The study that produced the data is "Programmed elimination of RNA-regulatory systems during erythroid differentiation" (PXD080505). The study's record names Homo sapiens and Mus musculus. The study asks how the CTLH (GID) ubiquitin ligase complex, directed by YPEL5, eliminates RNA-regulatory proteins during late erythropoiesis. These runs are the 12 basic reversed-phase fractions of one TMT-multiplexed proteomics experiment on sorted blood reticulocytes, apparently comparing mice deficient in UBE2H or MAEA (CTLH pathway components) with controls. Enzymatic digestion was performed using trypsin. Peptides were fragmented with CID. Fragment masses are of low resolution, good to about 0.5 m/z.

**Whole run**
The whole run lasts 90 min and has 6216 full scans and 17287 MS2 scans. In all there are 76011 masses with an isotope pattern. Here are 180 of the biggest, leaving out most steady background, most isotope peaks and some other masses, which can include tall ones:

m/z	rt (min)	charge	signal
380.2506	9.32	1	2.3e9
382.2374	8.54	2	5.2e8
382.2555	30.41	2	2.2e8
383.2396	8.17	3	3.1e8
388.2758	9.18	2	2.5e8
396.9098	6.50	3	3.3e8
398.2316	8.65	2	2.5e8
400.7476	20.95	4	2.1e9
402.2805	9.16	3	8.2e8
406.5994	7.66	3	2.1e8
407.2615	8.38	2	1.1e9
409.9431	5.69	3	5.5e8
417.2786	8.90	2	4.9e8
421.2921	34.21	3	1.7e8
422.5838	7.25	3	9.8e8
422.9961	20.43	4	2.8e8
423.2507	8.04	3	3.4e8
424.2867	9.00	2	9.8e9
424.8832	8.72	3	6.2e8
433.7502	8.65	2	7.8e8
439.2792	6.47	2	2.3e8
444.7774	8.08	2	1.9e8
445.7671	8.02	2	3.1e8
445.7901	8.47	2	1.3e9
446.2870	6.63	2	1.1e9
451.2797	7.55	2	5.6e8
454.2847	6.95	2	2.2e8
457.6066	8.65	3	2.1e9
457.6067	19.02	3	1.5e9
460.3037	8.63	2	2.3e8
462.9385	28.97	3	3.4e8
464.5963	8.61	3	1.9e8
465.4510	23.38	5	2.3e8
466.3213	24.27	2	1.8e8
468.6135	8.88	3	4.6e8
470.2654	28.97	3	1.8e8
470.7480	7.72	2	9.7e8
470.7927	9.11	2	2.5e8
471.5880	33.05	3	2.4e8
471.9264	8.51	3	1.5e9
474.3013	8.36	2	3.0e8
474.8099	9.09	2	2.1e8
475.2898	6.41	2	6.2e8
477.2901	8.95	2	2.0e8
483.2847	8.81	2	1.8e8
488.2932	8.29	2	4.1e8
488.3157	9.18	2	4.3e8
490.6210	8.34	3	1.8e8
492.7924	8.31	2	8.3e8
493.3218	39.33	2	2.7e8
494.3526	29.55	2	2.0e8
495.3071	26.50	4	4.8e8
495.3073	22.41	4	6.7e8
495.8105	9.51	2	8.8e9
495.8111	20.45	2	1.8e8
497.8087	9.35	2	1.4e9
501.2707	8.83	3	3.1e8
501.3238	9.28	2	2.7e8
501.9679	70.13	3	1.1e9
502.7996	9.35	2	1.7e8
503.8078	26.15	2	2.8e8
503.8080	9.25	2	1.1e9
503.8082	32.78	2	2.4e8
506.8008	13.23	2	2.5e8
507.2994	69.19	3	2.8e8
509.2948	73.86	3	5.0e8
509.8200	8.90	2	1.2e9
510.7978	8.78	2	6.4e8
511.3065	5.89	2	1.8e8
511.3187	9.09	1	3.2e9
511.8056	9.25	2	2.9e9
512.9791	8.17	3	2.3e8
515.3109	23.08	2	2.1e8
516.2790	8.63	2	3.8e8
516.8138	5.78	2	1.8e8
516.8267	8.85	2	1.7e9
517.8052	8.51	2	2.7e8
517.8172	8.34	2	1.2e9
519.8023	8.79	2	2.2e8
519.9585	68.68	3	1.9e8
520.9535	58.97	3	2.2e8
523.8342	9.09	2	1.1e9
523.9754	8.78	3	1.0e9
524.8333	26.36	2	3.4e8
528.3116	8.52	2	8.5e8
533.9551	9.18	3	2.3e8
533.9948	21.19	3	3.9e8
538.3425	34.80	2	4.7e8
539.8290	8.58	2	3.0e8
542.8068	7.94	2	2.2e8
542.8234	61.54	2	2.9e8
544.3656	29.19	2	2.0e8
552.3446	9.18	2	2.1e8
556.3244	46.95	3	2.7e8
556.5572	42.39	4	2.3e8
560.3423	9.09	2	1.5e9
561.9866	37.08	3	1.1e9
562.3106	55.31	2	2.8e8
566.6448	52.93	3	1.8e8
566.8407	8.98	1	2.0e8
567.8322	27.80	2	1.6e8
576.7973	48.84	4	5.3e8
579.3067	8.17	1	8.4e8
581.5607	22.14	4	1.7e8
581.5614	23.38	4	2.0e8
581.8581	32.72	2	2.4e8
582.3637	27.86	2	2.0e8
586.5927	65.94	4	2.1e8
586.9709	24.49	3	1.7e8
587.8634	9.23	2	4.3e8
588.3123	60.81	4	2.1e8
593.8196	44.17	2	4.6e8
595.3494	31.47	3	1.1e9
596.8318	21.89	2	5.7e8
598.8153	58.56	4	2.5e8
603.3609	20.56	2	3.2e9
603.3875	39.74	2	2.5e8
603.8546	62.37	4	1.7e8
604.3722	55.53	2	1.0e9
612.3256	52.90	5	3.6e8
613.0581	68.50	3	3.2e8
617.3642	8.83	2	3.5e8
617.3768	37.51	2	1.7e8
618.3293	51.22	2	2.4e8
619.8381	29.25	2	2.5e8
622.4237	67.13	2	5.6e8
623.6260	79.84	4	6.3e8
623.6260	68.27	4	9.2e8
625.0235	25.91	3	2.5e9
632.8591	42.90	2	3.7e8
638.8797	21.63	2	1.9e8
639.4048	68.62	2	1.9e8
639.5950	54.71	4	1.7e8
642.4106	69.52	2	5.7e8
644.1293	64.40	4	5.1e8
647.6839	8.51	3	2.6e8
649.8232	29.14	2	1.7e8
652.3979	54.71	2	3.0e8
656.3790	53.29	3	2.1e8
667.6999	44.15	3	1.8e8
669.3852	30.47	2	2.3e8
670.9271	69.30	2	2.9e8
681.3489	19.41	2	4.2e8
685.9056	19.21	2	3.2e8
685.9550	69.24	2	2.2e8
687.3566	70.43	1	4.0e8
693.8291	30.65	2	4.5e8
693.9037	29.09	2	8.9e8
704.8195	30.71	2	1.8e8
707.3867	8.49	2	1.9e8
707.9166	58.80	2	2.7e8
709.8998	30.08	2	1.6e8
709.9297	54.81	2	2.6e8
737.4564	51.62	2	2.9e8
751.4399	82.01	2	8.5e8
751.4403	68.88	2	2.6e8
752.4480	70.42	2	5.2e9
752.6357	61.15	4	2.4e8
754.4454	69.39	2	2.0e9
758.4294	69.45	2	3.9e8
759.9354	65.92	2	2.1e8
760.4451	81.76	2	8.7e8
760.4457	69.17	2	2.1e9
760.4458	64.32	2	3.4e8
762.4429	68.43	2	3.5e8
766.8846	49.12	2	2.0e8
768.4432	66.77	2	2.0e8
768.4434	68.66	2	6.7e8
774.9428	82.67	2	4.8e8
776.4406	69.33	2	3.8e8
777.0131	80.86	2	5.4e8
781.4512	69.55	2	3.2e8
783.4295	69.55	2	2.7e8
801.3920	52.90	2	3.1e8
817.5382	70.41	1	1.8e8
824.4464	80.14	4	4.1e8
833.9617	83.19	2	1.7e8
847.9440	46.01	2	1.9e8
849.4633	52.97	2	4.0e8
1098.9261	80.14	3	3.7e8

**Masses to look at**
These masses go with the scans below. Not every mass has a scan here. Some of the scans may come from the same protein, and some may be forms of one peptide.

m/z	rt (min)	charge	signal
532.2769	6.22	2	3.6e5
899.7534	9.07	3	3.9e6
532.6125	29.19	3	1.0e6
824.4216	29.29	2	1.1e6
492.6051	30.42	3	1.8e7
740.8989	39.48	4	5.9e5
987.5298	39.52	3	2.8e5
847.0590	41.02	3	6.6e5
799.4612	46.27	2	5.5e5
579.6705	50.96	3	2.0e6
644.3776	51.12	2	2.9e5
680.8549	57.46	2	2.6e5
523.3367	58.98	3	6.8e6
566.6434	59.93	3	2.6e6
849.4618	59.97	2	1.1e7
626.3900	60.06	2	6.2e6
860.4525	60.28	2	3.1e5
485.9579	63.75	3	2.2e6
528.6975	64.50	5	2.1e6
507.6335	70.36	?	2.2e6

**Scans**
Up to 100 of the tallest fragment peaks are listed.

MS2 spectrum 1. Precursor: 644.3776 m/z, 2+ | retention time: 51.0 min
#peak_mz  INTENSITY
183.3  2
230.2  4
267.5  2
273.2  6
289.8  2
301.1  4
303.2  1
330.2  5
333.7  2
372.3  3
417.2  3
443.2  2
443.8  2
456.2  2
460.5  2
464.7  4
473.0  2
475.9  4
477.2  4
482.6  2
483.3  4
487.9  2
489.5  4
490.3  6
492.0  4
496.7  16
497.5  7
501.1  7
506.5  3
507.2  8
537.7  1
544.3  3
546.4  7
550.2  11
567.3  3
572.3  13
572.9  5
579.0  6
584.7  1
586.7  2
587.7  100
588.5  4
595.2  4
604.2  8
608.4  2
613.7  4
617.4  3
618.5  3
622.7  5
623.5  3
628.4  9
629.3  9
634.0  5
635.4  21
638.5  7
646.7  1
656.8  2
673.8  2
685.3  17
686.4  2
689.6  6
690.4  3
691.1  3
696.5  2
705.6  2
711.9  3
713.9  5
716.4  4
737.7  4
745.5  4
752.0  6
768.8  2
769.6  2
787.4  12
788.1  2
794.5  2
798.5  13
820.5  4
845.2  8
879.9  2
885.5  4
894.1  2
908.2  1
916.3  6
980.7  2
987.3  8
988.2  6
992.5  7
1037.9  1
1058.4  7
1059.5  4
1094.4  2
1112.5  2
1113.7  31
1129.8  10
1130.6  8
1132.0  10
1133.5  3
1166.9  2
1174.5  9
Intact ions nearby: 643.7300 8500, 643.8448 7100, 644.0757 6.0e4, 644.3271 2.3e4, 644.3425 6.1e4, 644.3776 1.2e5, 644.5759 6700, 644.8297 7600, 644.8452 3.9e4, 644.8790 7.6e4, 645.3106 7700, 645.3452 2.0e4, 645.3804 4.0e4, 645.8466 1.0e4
Proposed peptides:
1. (tmt)-AAEALISLDR - confident, 99%
Protein: CCR4-NOT transcription complex subunit 10 (Cnot10, Q8BH15)
Matched peaks: 301.1 is b1; 372.3 is b2; 483.3 is b3-H2O; 490.3 is y4; 501.1 is b3; 544.3 is a4; 572.3 is b4; 635.4 is p-H2O++; 685.3 is b5; 686.4 is b5 M+1; 716.4 is y6; 787.4 is y7; 798.5 is b6; 885.5 is b7; 987.3 is y9; 988.2 is y9 M+1; 1113.7 is b9

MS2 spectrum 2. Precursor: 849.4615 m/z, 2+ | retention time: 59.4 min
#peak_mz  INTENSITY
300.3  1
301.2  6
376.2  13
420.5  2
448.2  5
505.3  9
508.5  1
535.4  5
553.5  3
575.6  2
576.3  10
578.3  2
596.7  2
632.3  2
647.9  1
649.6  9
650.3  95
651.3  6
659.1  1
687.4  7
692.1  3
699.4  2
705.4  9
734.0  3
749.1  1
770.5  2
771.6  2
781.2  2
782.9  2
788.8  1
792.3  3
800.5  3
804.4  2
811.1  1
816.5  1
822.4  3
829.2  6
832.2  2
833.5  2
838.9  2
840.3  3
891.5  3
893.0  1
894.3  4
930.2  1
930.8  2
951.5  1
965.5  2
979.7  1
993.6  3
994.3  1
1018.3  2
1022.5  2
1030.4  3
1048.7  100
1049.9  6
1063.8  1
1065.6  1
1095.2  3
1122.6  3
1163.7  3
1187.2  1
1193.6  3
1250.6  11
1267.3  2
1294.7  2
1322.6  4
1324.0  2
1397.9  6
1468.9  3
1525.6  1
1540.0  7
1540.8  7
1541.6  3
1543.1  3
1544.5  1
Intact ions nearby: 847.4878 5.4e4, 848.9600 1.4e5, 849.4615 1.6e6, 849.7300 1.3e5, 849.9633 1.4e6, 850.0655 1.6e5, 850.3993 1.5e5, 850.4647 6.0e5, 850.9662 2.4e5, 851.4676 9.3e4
Proposed peptides:
1. (tmt)-AFSDPFVEAEK(tmt) - confident, 99%
Protein: Heat shock 70 kDa protein 4 (Hspa4, Q61316)
Matched peaks: 301.2 is b1; 376.2 is y1; 448.2 is b2; 505.3 is y2; 535.4 is b3; 576.3 is y3; 632.3 is b4-H2O; 650.3 is b4; 651.3 is b4 M+1; 687.4 is y4-H2O; 705.4 is y4; 804.4 is y5; 965.5 is a7; 993.6 is b7; 1048.7 is y7; 1122.6 is b8; 1193.6 is b9; 1250.6 is y9; 1322.6 is b10

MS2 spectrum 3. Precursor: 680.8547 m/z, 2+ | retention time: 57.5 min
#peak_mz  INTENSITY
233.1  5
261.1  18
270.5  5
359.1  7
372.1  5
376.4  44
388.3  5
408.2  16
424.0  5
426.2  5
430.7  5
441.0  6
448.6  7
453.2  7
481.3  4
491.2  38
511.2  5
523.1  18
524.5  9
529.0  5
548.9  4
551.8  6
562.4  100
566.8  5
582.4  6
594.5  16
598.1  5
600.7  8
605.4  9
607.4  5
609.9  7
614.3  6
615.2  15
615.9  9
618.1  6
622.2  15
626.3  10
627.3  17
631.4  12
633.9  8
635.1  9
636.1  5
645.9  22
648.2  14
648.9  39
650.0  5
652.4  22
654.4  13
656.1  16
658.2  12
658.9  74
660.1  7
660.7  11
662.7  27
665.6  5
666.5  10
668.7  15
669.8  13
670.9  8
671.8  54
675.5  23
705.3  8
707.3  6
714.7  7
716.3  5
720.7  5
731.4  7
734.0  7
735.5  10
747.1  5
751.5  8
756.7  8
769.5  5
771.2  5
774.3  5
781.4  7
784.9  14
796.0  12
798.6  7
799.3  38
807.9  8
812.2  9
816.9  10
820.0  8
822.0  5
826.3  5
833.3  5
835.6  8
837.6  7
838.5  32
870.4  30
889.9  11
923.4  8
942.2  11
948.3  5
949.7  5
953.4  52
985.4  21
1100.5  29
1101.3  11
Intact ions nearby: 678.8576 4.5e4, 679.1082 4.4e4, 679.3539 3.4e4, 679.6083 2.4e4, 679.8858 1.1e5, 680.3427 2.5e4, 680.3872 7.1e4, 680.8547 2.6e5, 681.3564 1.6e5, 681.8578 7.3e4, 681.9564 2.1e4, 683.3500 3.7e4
Proposed peptides:
1. M(ox)LFDYLADK(tmt) - confident, 99%
Protein: Eukaryotic translation initiation factor 3 subunit E (Eif3e, P60229)
Matched peaks: 233.1 is a2; 261.1 is b2; 376.4 is y1; 408.2 is b3; 491.2 is y2; 523.1 is b4; 562.4 is y3; 671.8 is p-H2O++; 675.5 is y4; 781.4 is b6-H2O; 799.3 is b6; 838.5 is y5; 870.4 is b7; 953.4 is y6; 985.4 is b8; 1100.5 is y7

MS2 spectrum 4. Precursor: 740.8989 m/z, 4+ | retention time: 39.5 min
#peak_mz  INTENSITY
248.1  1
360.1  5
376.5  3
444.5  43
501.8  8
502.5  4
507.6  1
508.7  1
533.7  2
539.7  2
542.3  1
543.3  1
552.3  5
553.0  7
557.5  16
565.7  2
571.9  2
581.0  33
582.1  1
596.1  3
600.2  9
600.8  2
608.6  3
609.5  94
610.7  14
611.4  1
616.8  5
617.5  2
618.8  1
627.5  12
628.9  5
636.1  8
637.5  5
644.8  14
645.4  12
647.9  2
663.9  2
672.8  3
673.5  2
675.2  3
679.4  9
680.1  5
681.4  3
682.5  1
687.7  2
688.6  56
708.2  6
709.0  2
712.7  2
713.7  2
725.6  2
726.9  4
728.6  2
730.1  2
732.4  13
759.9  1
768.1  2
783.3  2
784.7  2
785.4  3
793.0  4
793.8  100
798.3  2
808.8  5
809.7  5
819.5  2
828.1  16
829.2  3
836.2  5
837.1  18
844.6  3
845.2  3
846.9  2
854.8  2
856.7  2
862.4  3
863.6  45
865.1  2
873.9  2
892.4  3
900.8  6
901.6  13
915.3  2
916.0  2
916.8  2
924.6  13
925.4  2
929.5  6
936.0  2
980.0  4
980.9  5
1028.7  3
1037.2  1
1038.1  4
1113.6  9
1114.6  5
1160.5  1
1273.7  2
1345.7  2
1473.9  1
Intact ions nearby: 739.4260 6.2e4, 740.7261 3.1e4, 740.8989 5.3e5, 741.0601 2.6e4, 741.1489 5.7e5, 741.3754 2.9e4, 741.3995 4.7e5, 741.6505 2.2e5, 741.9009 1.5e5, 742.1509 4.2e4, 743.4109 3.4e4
Proposed peptides:
1. (tmt)-ALQENDNVC(cam)AQLSAGGTDPGK(tmt)K(tmt) - confident, 99%
Protein: CCR4-NOT transcription complex subunit 10 (Cnot10, Q8BH15)
Matched peaks: 444.5 is y4++; 501.8 is y5++; 557.5 is b8++ or y13-H2O+++; 581.0 is y7++; 609.5 is y8++; 644.8 is y9++; 688.6 is y10++; 785.4 is b5; 793.8 is b12++; 828.1 is b13-H2O++; 837.1 is b13++; 844.6 is y13++; 863.6 is b14-H2O++; 924.6 is y14++; 929.5 is b16++; 980.0 is b17++; 1113.6 is b8

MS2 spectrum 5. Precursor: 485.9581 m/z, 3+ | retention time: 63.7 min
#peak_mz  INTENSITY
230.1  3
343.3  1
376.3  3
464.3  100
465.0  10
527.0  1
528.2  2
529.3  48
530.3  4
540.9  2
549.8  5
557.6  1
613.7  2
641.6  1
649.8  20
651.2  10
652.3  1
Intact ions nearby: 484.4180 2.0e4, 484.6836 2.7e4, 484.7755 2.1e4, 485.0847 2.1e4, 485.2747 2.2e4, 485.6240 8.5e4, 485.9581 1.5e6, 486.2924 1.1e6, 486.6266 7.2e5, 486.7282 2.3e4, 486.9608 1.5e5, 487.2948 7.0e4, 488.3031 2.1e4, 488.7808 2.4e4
Proposed peptides:
1. (tmt)-LDALQRQLNR - leaning, 75%
2. something unlisted - doubtful, 25%
Protein: Voltage-gated inwardly rectifying potassium channel KCNH2 (Kcnh2, O35219), if the peptide is right
Matched peaks: 464.3 is y7++ or b6++; 529.3 is b3

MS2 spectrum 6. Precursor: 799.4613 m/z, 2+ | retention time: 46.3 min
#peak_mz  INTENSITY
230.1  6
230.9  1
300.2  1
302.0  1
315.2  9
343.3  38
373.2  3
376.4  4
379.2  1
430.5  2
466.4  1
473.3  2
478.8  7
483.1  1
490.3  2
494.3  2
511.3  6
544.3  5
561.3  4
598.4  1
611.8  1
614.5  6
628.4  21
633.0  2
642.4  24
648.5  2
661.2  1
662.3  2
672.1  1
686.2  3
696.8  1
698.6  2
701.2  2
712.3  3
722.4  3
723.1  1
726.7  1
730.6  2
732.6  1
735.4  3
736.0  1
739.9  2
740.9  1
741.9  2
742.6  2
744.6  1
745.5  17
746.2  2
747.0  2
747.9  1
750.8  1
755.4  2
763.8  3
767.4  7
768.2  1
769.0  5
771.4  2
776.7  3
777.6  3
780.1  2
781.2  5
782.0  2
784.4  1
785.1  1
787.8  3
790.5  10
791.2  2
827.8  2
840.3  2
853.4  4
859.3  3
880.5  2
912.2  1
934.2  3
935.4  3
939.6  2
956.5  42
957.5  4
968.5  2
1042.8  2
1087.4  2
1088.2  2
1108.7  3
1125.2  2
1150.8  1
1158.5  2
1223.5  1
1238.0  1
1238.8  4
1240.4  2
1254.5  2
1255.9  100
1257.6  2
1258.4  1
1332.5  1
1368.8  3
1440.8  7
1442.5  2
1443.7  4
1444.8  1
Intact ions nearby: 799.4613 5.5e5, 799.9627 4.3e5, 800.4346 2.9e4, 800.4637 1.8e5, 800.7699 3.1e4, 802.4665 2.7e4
Proposed peptides:
1. (tmt)-IPAMPNPSANK(tmt) - confident, 99%
Protein: 2'-5'-oligoadenylate synthase 3 (Oas3, Q8VI93)
Matched peaks: 315.2 is a1; 343.3 is b1; 373.2 is y5++; 376.4 is y1; 478.8 is y7++; 511.3 is b3; 561.3 is y3; 614.5 is a4; 628.4 is y10++; 642.4 is b4; 648.5 is y4; 722.4 is b5-NH3; 745.5 is y5; 790.5 is p-H2O++; 853.4 is b6; 956.5 is y7; 957.5 is y7 M+1; 1108.7 is b9; 1255.9 is y10

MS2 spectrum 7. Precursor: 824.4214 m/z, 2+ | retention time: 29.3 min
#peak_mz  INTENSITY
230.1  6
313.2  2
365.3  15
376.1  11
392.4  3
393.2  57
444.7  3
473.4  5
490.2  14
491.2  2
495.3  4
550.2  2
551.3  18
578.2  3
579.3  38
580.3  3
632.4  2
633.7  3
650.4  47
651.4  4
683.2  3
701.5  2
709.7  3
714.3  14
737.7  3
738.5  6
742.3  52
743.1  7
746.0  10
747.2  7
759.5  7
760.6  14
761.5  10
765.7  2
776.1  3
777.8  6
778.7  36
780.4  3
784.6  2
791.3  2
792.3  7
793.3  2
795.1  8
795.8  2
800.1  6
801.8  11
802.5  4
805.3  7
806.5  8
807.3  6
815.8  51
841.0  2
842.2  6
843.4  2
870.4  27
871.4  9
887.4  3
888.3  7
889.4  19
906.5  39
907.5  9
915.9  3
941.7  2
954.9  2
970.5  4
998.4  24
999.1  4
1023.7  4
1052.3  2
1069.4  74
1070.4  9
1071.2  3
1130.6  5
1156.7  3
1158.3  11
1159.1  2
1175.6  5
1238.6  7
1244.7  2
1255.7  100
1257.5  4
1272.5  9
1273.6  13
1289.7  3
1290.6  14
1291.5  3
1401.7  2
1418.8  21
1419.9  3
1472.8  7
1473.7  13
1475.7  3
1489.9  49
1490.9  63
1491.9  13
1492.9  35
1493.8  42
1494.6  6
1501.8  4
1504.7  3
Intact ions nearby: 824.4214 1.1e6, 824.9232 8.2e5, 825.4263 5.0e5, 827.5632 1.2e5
Proposed peptides:
1. (tmt)-YWYQQC(cam)NK(tmt) - confident, 99%
Protein: 2'-5'-oligoadenylate synthase 3 (Oas3, Q8VI93)
Matched peaks: 365.3 is a1; 376.1 is y1; 393.2 is b1; 490.2 is y2; 491.2 is y2 M+1; 551.3 is a2; 579.3 is b2; 580.3 is b2 M+1; 632.4 is y3-H2O; 650.4 is y3; 651.4 is y3 M+1; 714.3 is a3; 742.3 is b3; 743.1 is b3 M+1; 778.7 is y4; 815.8 is p-H2O++; 870.4 is b4; 871.4 is b4 M+1; 889.4 is y5-NH3; 906.5 is y5; 907.5 is y5 M+1; 970.5 is a5; 998.4 is b5; 1069.4 is y6; 1070.4 is y6 M+1; 1130.6 is a6; 1158.3 is b6; 1159.1 is b6 M+1; 1238.6 is y7-NH3; 1255.7 is y7; 1272.5 is b7

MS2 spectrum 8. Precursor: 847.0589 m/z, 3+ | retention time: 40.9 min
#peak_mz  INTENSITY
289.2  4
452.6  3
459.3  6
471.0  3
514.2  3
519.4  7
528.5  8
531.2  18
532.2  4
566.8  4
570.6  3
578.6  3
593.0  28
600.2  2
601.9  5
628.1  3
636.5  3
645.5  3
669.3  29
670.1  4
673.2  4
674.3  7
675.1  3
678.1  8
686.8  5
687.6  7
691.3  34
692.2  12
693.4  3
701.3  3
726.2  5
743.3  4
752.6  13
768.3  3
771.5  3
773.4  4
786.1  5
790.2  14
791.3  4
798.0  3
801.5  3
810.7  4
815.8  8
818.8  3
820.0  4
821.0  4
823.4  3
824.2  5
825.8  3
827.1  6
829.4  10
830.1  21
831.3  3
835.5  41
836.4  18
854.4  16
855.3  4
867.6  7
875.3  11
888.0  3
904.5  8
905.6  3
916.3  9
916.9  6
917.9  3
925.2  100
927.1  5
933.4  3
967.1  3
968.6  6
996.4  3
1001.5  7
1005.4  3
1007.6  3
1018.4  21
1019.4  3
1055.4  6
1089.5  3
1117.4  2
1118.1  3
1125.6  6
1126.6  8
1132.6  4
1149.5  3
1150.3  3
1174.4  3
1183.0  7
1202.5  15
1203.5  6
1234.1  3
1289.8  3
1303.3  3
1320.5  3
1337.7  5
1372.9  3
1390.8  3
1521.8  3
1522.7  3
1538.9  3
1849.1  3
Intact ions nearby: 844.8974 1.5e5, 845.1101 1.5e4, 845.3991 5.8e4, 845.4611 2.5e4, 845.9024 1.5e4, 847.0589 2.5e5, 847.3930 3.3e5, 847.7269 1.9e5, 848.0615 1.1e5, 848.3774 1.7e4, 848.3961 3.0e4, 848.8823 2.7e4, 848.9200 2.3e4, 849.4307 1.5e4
Proposed peptides:
1. (tmt)-DNPLGQNSFSTMNNVC(cam)NQNR - confident, 99%
Protein: Membrane-bound glycerophospholipid O-acyltransferase 2 (Mboat2, Q8R3I2)
Matched peaks: 289.2 is y2; 459.3 is b2; 514.2 is y4-NH3; 528.5 is b8++; 531.2 is y4; 532.2 is y4 M+1; 669.3 is b4 or y11++; 673.2 is y5-H2O; 691.3 is y5; 692.2 is y5 M+1; 752.6 is b12-H2O++; 790.2 is y6; 791.3 is y6 M+1; 854.4 is b6; 855.3 is b6 M+1; 875.3 is b14++; 904.5 is y7; 905.6 is y7 M+1; 916.3 is b15-H2O++ or b15-NH3++; 925.2 is b15++; 968.6 is b7; 1018.4 is y8; 1019.4 is y8 M+1; 1149.5 is y9; 1183.0 is b19++; 1202.5 is b9; 1203.5 is b9 M+1; 1337.7 is y11

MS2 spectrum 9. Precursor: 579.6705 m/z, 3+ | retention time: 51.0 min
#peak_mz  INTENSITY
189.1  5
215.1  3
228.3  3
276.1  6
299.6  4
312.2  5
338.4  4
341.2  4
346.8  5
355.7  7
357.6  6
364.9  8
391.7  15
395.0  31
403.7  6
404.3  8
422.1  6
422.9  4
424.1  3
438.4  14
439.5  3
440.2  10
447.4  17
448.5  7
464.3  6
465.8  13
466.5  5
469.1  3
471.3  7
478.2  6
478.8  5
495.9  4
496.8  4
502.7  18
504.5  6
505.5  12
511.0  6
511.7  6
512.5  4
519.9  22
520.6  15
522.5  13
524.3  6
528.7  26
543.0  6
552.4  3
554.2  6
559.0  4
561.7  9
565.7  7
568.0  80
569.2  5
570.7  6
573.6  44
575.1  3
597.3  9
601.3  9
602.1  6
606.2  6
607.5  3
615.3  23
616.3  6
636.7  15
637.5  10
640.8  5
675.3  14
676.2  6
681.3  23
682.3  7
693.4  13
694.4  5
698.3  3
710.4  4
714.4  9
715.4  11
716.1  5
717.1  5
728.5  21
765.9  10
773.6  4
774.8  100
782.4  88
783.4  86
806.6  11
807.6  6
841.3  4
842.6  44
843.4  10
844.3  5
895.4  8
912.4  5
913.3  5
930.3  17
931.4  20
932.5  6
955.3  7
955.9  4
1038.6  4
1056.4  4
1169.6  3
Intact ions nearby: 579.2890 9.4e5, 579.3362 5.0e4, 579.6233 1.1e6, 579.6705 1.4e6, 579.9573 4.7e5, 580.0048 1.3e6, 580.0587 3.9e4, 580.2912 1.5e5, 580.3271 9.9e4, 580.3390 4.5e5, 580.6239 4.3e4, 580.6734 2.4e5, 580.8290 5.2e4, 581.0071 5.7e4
Proposed peptides:
1. (tmt)-GALGSLNITLQQHR - confident, 99%
Protein: 2'-5'-oligoadenylate synthase 3 (Oas3, Q8VI93)
Matched peaks: 312.2 is y2; 364.9 is b6++; 391.7 is y6++; 440.2 is y3; 471.3 is b3; 505.5 is y8++; 519.9 is b9-H2O++; 528.7 is b9++; 561.7 is y9++; 568.0 is y4; 573.6 is p-H2O+++; 597.3 is b5-H2O; 615.3 is b5; 616.3 is b5 M+1; 681.3 is y5; 682.3 is y5 M+1; 710.4 is b6-H2O; 728.5 is b6; 782.4 is y6; 842.6 is b7; 843.4 is b7 M+1; 895.4 is y7; 1169.6 is b10

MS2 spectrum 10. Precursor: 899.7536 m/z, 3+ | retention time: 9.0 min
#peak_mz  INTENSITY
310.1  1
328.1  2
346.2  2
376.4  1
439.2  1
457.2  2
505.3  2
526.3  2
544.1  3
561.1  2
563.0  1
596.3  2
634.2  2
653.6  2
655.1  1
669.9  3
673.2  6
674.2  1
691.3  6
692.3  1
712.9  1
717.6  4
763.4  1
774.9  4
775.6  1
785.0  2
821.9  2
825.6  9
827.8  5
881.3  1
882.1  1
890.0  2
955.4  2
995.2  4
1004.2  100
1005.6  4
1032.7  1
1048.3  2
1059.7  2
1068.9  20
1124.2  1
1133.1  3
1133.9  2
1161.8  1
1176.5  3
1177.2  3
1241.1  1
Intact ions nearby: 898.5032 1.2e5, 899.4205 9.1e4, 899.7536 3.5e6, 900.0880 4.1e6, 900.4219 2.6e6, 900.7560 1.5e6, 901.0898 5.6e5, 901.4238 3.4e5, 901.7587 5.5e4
Proposed peptides:
1. SEESEEPMETDQNAK(tmt)EEEK(tmt) - confident, 99%
Protein: Heat shock 70 kDa protein 4 (Hspa4, Q61316)
Matched peaks: 346.2 is b3; 544.1 is b5-H2O; 561.1 is y5++; 596.3 is y6++; 669.9 is y13+++; 673.2 is b6-H2O; 674.2 is b6-H2O M+1; 691.3 is b6; 692.3 is b6 M+1; 717.6 is y8++; 774.9 is y9++; 825.6 is y10++; 827.8 is y17+++; 890.0 is y11++; 955.4 is y12++; 995.2 is y13-H2O++; 1004.2 is y13++; 1059.7 is y14-H2O++; 1068.9 is y14++; 1133.1 is y15++; 1176.5 is y16++

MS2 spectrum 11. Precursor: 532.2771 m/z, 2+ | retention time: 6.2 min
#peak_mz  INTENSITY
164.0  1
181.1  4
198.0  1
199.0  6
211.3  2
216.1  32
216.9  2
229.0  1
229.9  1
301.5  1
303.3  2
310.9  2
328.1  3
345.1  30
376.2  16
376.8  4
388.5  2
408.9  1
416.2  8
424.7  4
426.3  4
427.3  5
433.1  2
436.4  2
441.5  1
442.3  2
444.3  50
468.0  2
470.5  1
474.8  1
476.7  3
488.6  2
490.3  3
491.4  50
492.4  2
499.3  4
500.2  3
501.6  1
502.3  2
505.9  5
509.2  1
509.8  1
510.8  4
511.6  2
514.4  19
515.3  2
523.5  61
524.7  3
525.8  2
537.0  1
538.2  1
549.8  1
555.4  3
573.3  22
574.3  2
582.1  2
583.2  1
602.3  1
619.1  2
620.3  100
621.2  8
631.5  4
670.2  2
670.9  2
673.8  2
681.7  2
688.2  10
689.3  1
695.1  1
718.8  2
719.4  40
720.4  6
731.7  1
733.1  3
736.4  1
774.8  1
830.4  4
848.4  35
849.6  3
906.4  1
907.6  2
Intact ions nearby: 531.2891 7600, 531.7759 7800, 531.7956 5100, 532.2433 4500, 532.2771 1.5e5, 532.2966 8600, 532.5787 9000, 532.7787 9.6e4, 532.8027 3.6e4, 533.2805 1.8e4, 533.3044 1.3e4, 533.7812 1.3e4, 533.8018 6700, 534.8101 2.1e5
Proposed peptides:
1. SQEVEDK(tmt) - confident, 99%
Protein: Kinesin-1 heavy chain (Kif5b, Q61768) (or a close relative)
Matched peaks: 199.0 is b2-NH3; 216.1 is b2; 328.1 is b3-NH3; 345.1 is b3; 376.2 is y1; 424.7 is y5++; 426.3 is b4-H2O; 444.3 is b4; 491.4 is y2; 492.4 is y2 M+1; 523.5 is p-H2O++; 573.3 is b5; 574.3 is b5 M+1; 620.3 is y3; 621.2 is y3 M+1; 688.2 is b6; 689.3 is b6 M+1; 719.4 is y4; 720.4 is y4 M+1; 830.4 is y5-H2O; 848.4 is y5; 849.6 is y5 M+1

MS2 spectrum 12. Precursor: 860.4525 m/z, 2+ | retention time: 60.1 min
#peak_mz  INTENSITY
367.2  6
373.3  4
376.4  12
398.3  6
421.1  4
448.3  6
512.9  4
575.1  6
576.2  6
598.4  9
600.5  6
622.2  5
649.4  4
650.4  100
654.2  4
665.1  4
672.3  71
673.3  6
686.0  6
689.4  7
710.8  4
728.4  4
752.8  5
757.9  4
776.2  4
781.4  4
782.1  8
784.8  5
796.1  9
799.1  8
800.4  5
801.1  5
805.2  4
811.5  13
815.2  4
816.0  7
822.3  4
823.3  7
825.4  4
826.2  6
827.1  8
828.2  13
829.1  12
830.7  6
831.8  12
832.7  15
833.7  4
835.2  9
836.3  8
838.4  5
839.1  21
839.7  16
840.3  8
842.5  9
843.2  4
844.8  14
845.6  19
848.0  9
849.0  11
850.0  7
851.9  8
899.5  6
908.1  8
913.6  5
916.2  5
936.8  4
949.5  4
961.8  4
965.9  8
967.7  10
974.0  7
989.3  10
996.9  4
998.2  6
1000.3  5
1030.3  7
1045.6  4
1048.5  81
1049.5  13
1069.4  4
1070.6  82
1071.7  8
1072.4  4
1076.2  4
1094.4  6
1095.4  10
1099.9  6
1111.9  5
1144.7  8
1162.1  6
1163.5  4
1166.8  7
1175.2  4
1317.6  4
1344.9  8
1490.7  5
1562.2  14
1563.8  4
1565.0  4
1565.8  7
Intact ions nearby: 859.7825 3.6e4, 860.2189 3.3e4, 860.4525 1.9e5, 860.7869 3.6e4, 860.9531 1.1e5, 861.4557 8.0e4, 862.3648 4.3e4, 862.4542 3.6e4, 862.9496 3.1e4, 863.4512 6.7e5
Relative to scan 2, this peptide measures about 21.98 Da heavier. Recurring here: scan 2's b2, b4 and y1. Moved by the same mass: that scan's b8 to 1144.7, b10 to 1344.9, y7 to 1070.6.
Proposed peptides:
1. (tmt)-AFSDPFVEAEK(tmt) + a sodium ion in place of a proton (+21.982 Da) (site open) - fairly confident, 90%
Protein: Heat shock 70 kDa protein 4 (Hspa4, Q61316)
Matched peaks: 376.4 is y1; 448.3 is b2; 650.4 is b4; 1070.6 is y7; 1071.7 is y7 M+1; 1144.7 is b8; 1344.9 is b10

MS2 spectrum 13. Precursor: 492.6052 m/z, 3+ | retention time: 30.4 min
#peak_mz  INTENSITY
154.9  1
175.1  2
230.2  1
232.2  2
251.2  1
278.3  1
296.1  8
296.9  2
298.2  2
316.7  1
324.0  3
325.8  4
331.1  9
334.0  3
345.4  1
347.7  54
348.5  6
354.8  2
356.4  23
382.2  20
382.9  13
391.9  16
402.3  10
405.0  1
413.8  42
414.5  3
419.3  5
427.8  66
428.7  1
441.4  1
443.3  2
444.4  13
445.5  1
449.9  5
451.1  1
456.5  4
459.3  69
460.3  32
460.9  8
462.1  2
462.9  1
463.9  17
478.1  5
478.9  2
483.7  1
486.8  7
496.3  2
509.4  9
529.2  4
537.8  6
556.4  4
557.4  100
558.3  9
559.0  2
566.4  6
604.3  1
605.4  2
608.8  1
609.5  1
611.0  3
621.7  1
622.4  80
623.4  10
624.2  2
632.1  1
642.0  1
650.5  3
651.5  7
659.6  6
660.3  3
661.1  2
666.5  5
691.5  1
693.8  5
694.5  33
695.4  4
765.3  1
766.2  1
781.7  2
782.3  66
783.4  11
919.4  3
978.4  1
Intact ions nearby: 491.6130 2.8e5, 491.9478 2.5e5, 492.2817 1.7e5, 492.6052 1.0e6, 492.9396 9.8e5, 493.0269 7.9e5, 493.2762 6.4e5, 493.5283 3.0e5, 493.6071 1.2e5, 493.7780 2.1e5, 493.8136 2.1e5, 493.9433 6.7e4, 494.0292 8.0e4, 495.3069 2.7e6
Proposed peptides:
1. (tmt)-TLIHC(cam)YGGLGR - confident, 99%
Protein: Cyclin-dependent kinase inhibitor 3 (Cdkn3, Q810P3)
Matched peaks: 232.2 is y2; 331.1 is b1; 347.7 is b4++; 382.9 is y10+++ or y7-H2O++; 391.9 is y7++; 402.3 is y4; 427.8 is b5++; 444.4 is b2; 445.5 is b2 M+1; 459.3 is y5; 509.4 is b6++; 537.8 is b7++; 557.4 is b3; 558.3 is b3 M+1; 566.4 is b8++; 622.4 is y6; 623.4 is y6 M+1; 651.5 is b10++; 694.5 is b4; 695.4 is b4 M+1; 782.3 is y7; 783.4 is y7 M+1; 919.4 is y8

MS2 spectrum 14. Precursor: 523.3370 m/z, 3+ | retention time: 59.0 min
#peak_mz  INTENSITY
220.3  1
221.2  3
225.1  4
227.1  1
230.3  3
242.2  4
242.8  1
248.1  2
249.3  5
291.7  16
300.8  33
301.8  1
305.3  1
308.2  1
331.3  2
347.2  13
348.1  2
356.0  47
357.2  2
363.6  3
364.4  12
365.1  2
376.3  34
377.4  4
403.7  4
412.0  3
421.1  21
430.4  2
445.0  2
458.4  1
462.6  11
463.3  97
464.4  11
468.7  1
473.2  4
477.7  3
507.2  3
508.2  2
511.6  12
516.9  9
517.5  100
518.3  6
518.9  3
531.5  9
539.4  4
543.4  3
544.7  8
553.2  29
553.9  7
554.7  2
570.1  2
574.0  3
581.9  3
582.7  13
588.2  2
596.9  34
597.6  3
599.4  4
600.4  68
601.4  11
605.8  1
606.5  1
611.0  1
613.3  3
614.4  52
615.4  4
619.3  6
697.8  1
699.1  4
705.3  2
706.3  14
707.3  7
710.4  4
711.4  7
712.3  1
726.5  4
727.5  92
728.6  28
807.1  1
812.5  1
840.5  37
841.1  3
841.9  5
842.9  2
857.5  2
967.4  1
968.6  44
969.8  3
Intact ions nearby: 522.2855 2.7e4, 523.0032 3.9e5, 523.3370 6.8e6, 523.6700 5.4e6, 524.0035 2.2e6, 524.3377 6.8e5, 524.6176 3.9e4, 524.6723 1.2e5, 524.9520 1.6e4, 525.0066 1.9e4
Proposed peptides:
1. (tmt)-TVLALIQHSK(tmt) - confident, 99%
Protein: 2'-5'-oligoadenylate synthase 3 (Oas3, Q8VI93)
Matched peaks: 300.8 is y3++; 331.3 is b1; 364.4 is b5++; 376.3 is y1; 377.4 is y1 M+1; 421.1 is b6++ or y5++; 463.3 is y2; 464.4 is y2 M+1; 517.5 is p-H2O+++; 543.4 is b3; 553.2 is b8++; 596.9 is b9++; 600.4 is y3; 601.4 is y3 M+1; 614.4 is b4; 615.4 is b4 M+1; 711.4 is y4-NH3; 712.3 is y4-NH3 M+1; 727.5 is b5; 728.6 is b5 M+1; 840.5 is b6; 968.6 is b7; 969.8 is b7 M+1

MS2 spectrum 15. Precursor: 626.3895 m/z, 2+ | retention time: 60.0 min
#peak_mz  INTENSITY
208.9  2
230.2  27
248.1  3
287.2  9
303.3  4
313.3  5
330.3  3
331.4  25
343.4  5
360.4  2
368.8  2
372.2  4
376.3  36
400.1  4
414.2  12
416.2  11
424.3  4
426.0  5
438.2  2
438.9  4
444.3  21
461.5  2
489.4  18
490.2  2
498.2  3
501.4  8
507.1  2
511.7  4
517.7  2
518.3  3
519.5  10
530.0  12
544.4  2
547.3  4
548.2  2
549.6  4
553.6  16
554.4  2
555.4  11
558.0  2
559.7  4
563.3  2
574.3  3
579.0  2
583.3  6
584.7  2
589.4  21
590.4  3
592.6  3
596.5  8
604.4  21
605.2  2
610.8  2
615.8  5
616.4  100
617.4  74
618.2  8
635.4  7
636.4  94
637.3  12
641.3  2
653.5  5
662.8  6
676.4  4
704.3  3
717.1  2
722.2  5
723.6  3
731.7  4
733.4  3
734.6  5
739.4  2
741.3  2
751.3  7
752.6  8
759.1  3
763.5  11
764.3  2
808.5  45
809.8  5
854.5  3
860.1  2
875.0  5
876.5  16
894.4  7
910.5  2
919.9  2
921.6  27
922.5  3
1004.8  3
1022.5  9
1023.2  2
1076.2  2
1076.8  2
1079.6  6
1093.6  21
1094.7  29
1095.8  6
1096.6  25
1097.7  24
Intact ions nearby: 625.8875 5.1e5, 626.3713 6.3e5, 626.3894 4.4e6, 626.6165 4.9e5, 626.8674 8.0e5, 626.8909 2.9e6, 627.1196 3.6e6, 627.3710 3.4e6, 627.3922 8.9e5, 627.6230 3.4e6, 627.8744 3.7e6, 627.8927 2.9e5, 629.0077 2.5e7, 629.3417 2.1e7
Proposed peptides:
1. (tmt)-TIGDFLK(tmt) - confident, 98%
Protein: 2'-5'-oligoadenylate synthase 3 (Oas3, Q8VI93) (or a close relative)
Matched peaks: 303.3 is a1; 331.4 is b1; 376.3 is y1; 416.2 is a2; 444.3 is b2; 489.4 is y2; 490.2 is y2 M+1; 501.4 is b3; 616.4 is b4; 636.4 is y3; 637.3 is y3 M+1; 733.4 is y4-H2O; 763.5 is b5; 808.5 is y5; 876.5 is b6; 921.6 is y6; 922.5 is y6 M+1

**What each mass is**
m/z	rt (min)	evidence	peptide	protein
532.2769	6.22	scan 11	SQEVEDK(tmt)	Kif5b (or a close relative)
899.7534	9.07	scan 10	SEESEEPMETDQNAK(tmt)EEEK(tmt)	Hspa4
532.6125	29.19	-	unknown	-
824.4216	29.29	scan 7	(tmt)-YWYQQC(cam)NK(tmt)	Oas3
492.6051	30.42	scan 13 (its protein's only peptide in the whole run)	(tmt)-TLIHC(cam)YGGLGR	Cdkn3 (rests on one peptide)
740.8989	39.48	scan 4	(tmt)-ALQENDNVC(cam)AQLSAGGTDPGK(tmt)K(tmt)	Cnot10
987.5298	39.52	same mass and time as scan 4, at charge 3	(tmt)-ALQENDNVC(cam)AQLSAGGTDPGK(tmt)K(tmt)	Cnot10
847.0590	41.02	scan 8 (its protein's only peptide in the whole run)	(tmt)-DNPLGQNSFSTMNNVC(cam)NQNR	Mboat2 (rests on one peptide)
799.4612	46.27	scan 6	(tmt)-IPAMPNPSANK(tmt)	Oas3
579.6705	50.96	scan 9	(tmt)-GALGSLNITLQQHR	Oas3
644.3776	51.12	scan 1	(tmt)-AAEALISLDR	Cnot10
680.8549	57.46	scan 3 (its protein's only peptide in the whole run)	M(ox)LFDYLADK(tmt)	Eif3e (rests on one peptide)
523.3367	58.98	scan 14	(tmt)-TVLALIQHSK(tmt)	Oas3
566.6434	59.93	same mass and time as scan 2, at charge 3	(tmt)-AFSDPFVEAEK(tmt)	Hspa4
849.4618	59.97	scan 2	(tmt)-AFSDPFVEAEK(tmt)	Hspa4
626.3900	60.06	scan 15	(tmt)-TIGDFLK(tmt)	Oas3 (or a close relative)
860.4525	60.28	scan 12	(tmt)-AFSDPFVEAEK(tmt) with a sodium ion in place of a proton (+21.982 Da) (unlocalised)	Hspa4
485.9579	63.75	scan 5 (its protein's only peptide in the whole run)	(tmt)-LDALQRQLNR (uncertain)	Kcnh2, if the peptide is right (rests on one peptide)
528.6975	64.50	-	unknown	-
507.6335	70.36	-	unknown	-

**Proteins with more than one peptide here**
- Scans 1 and 4: 2 peptides of CCR4-NOT transcription complex subunit 10 (Cnot10, Q8BH15). These scans cover residues 319-340 and 577-586 of its 744 residues.
- Scans 2, 10 and 12: 2 peptides of Heat shock 70 kDa protein 4 (Hspa4, Q61316). These scans cover residues 74-84 and 503-521 of its 841 residues.
- Scans 6, 7, 9, 14 and 15: 5 peptides of 2'-5'-oligoadenylate synthase 3 (Oas3, Q8VI93). These scans cover residues 31-44, 252-261, 395-405, 1002-1009 and 1073-1079 of its 1138 residues. 1 of the peptides could also come from a close relative.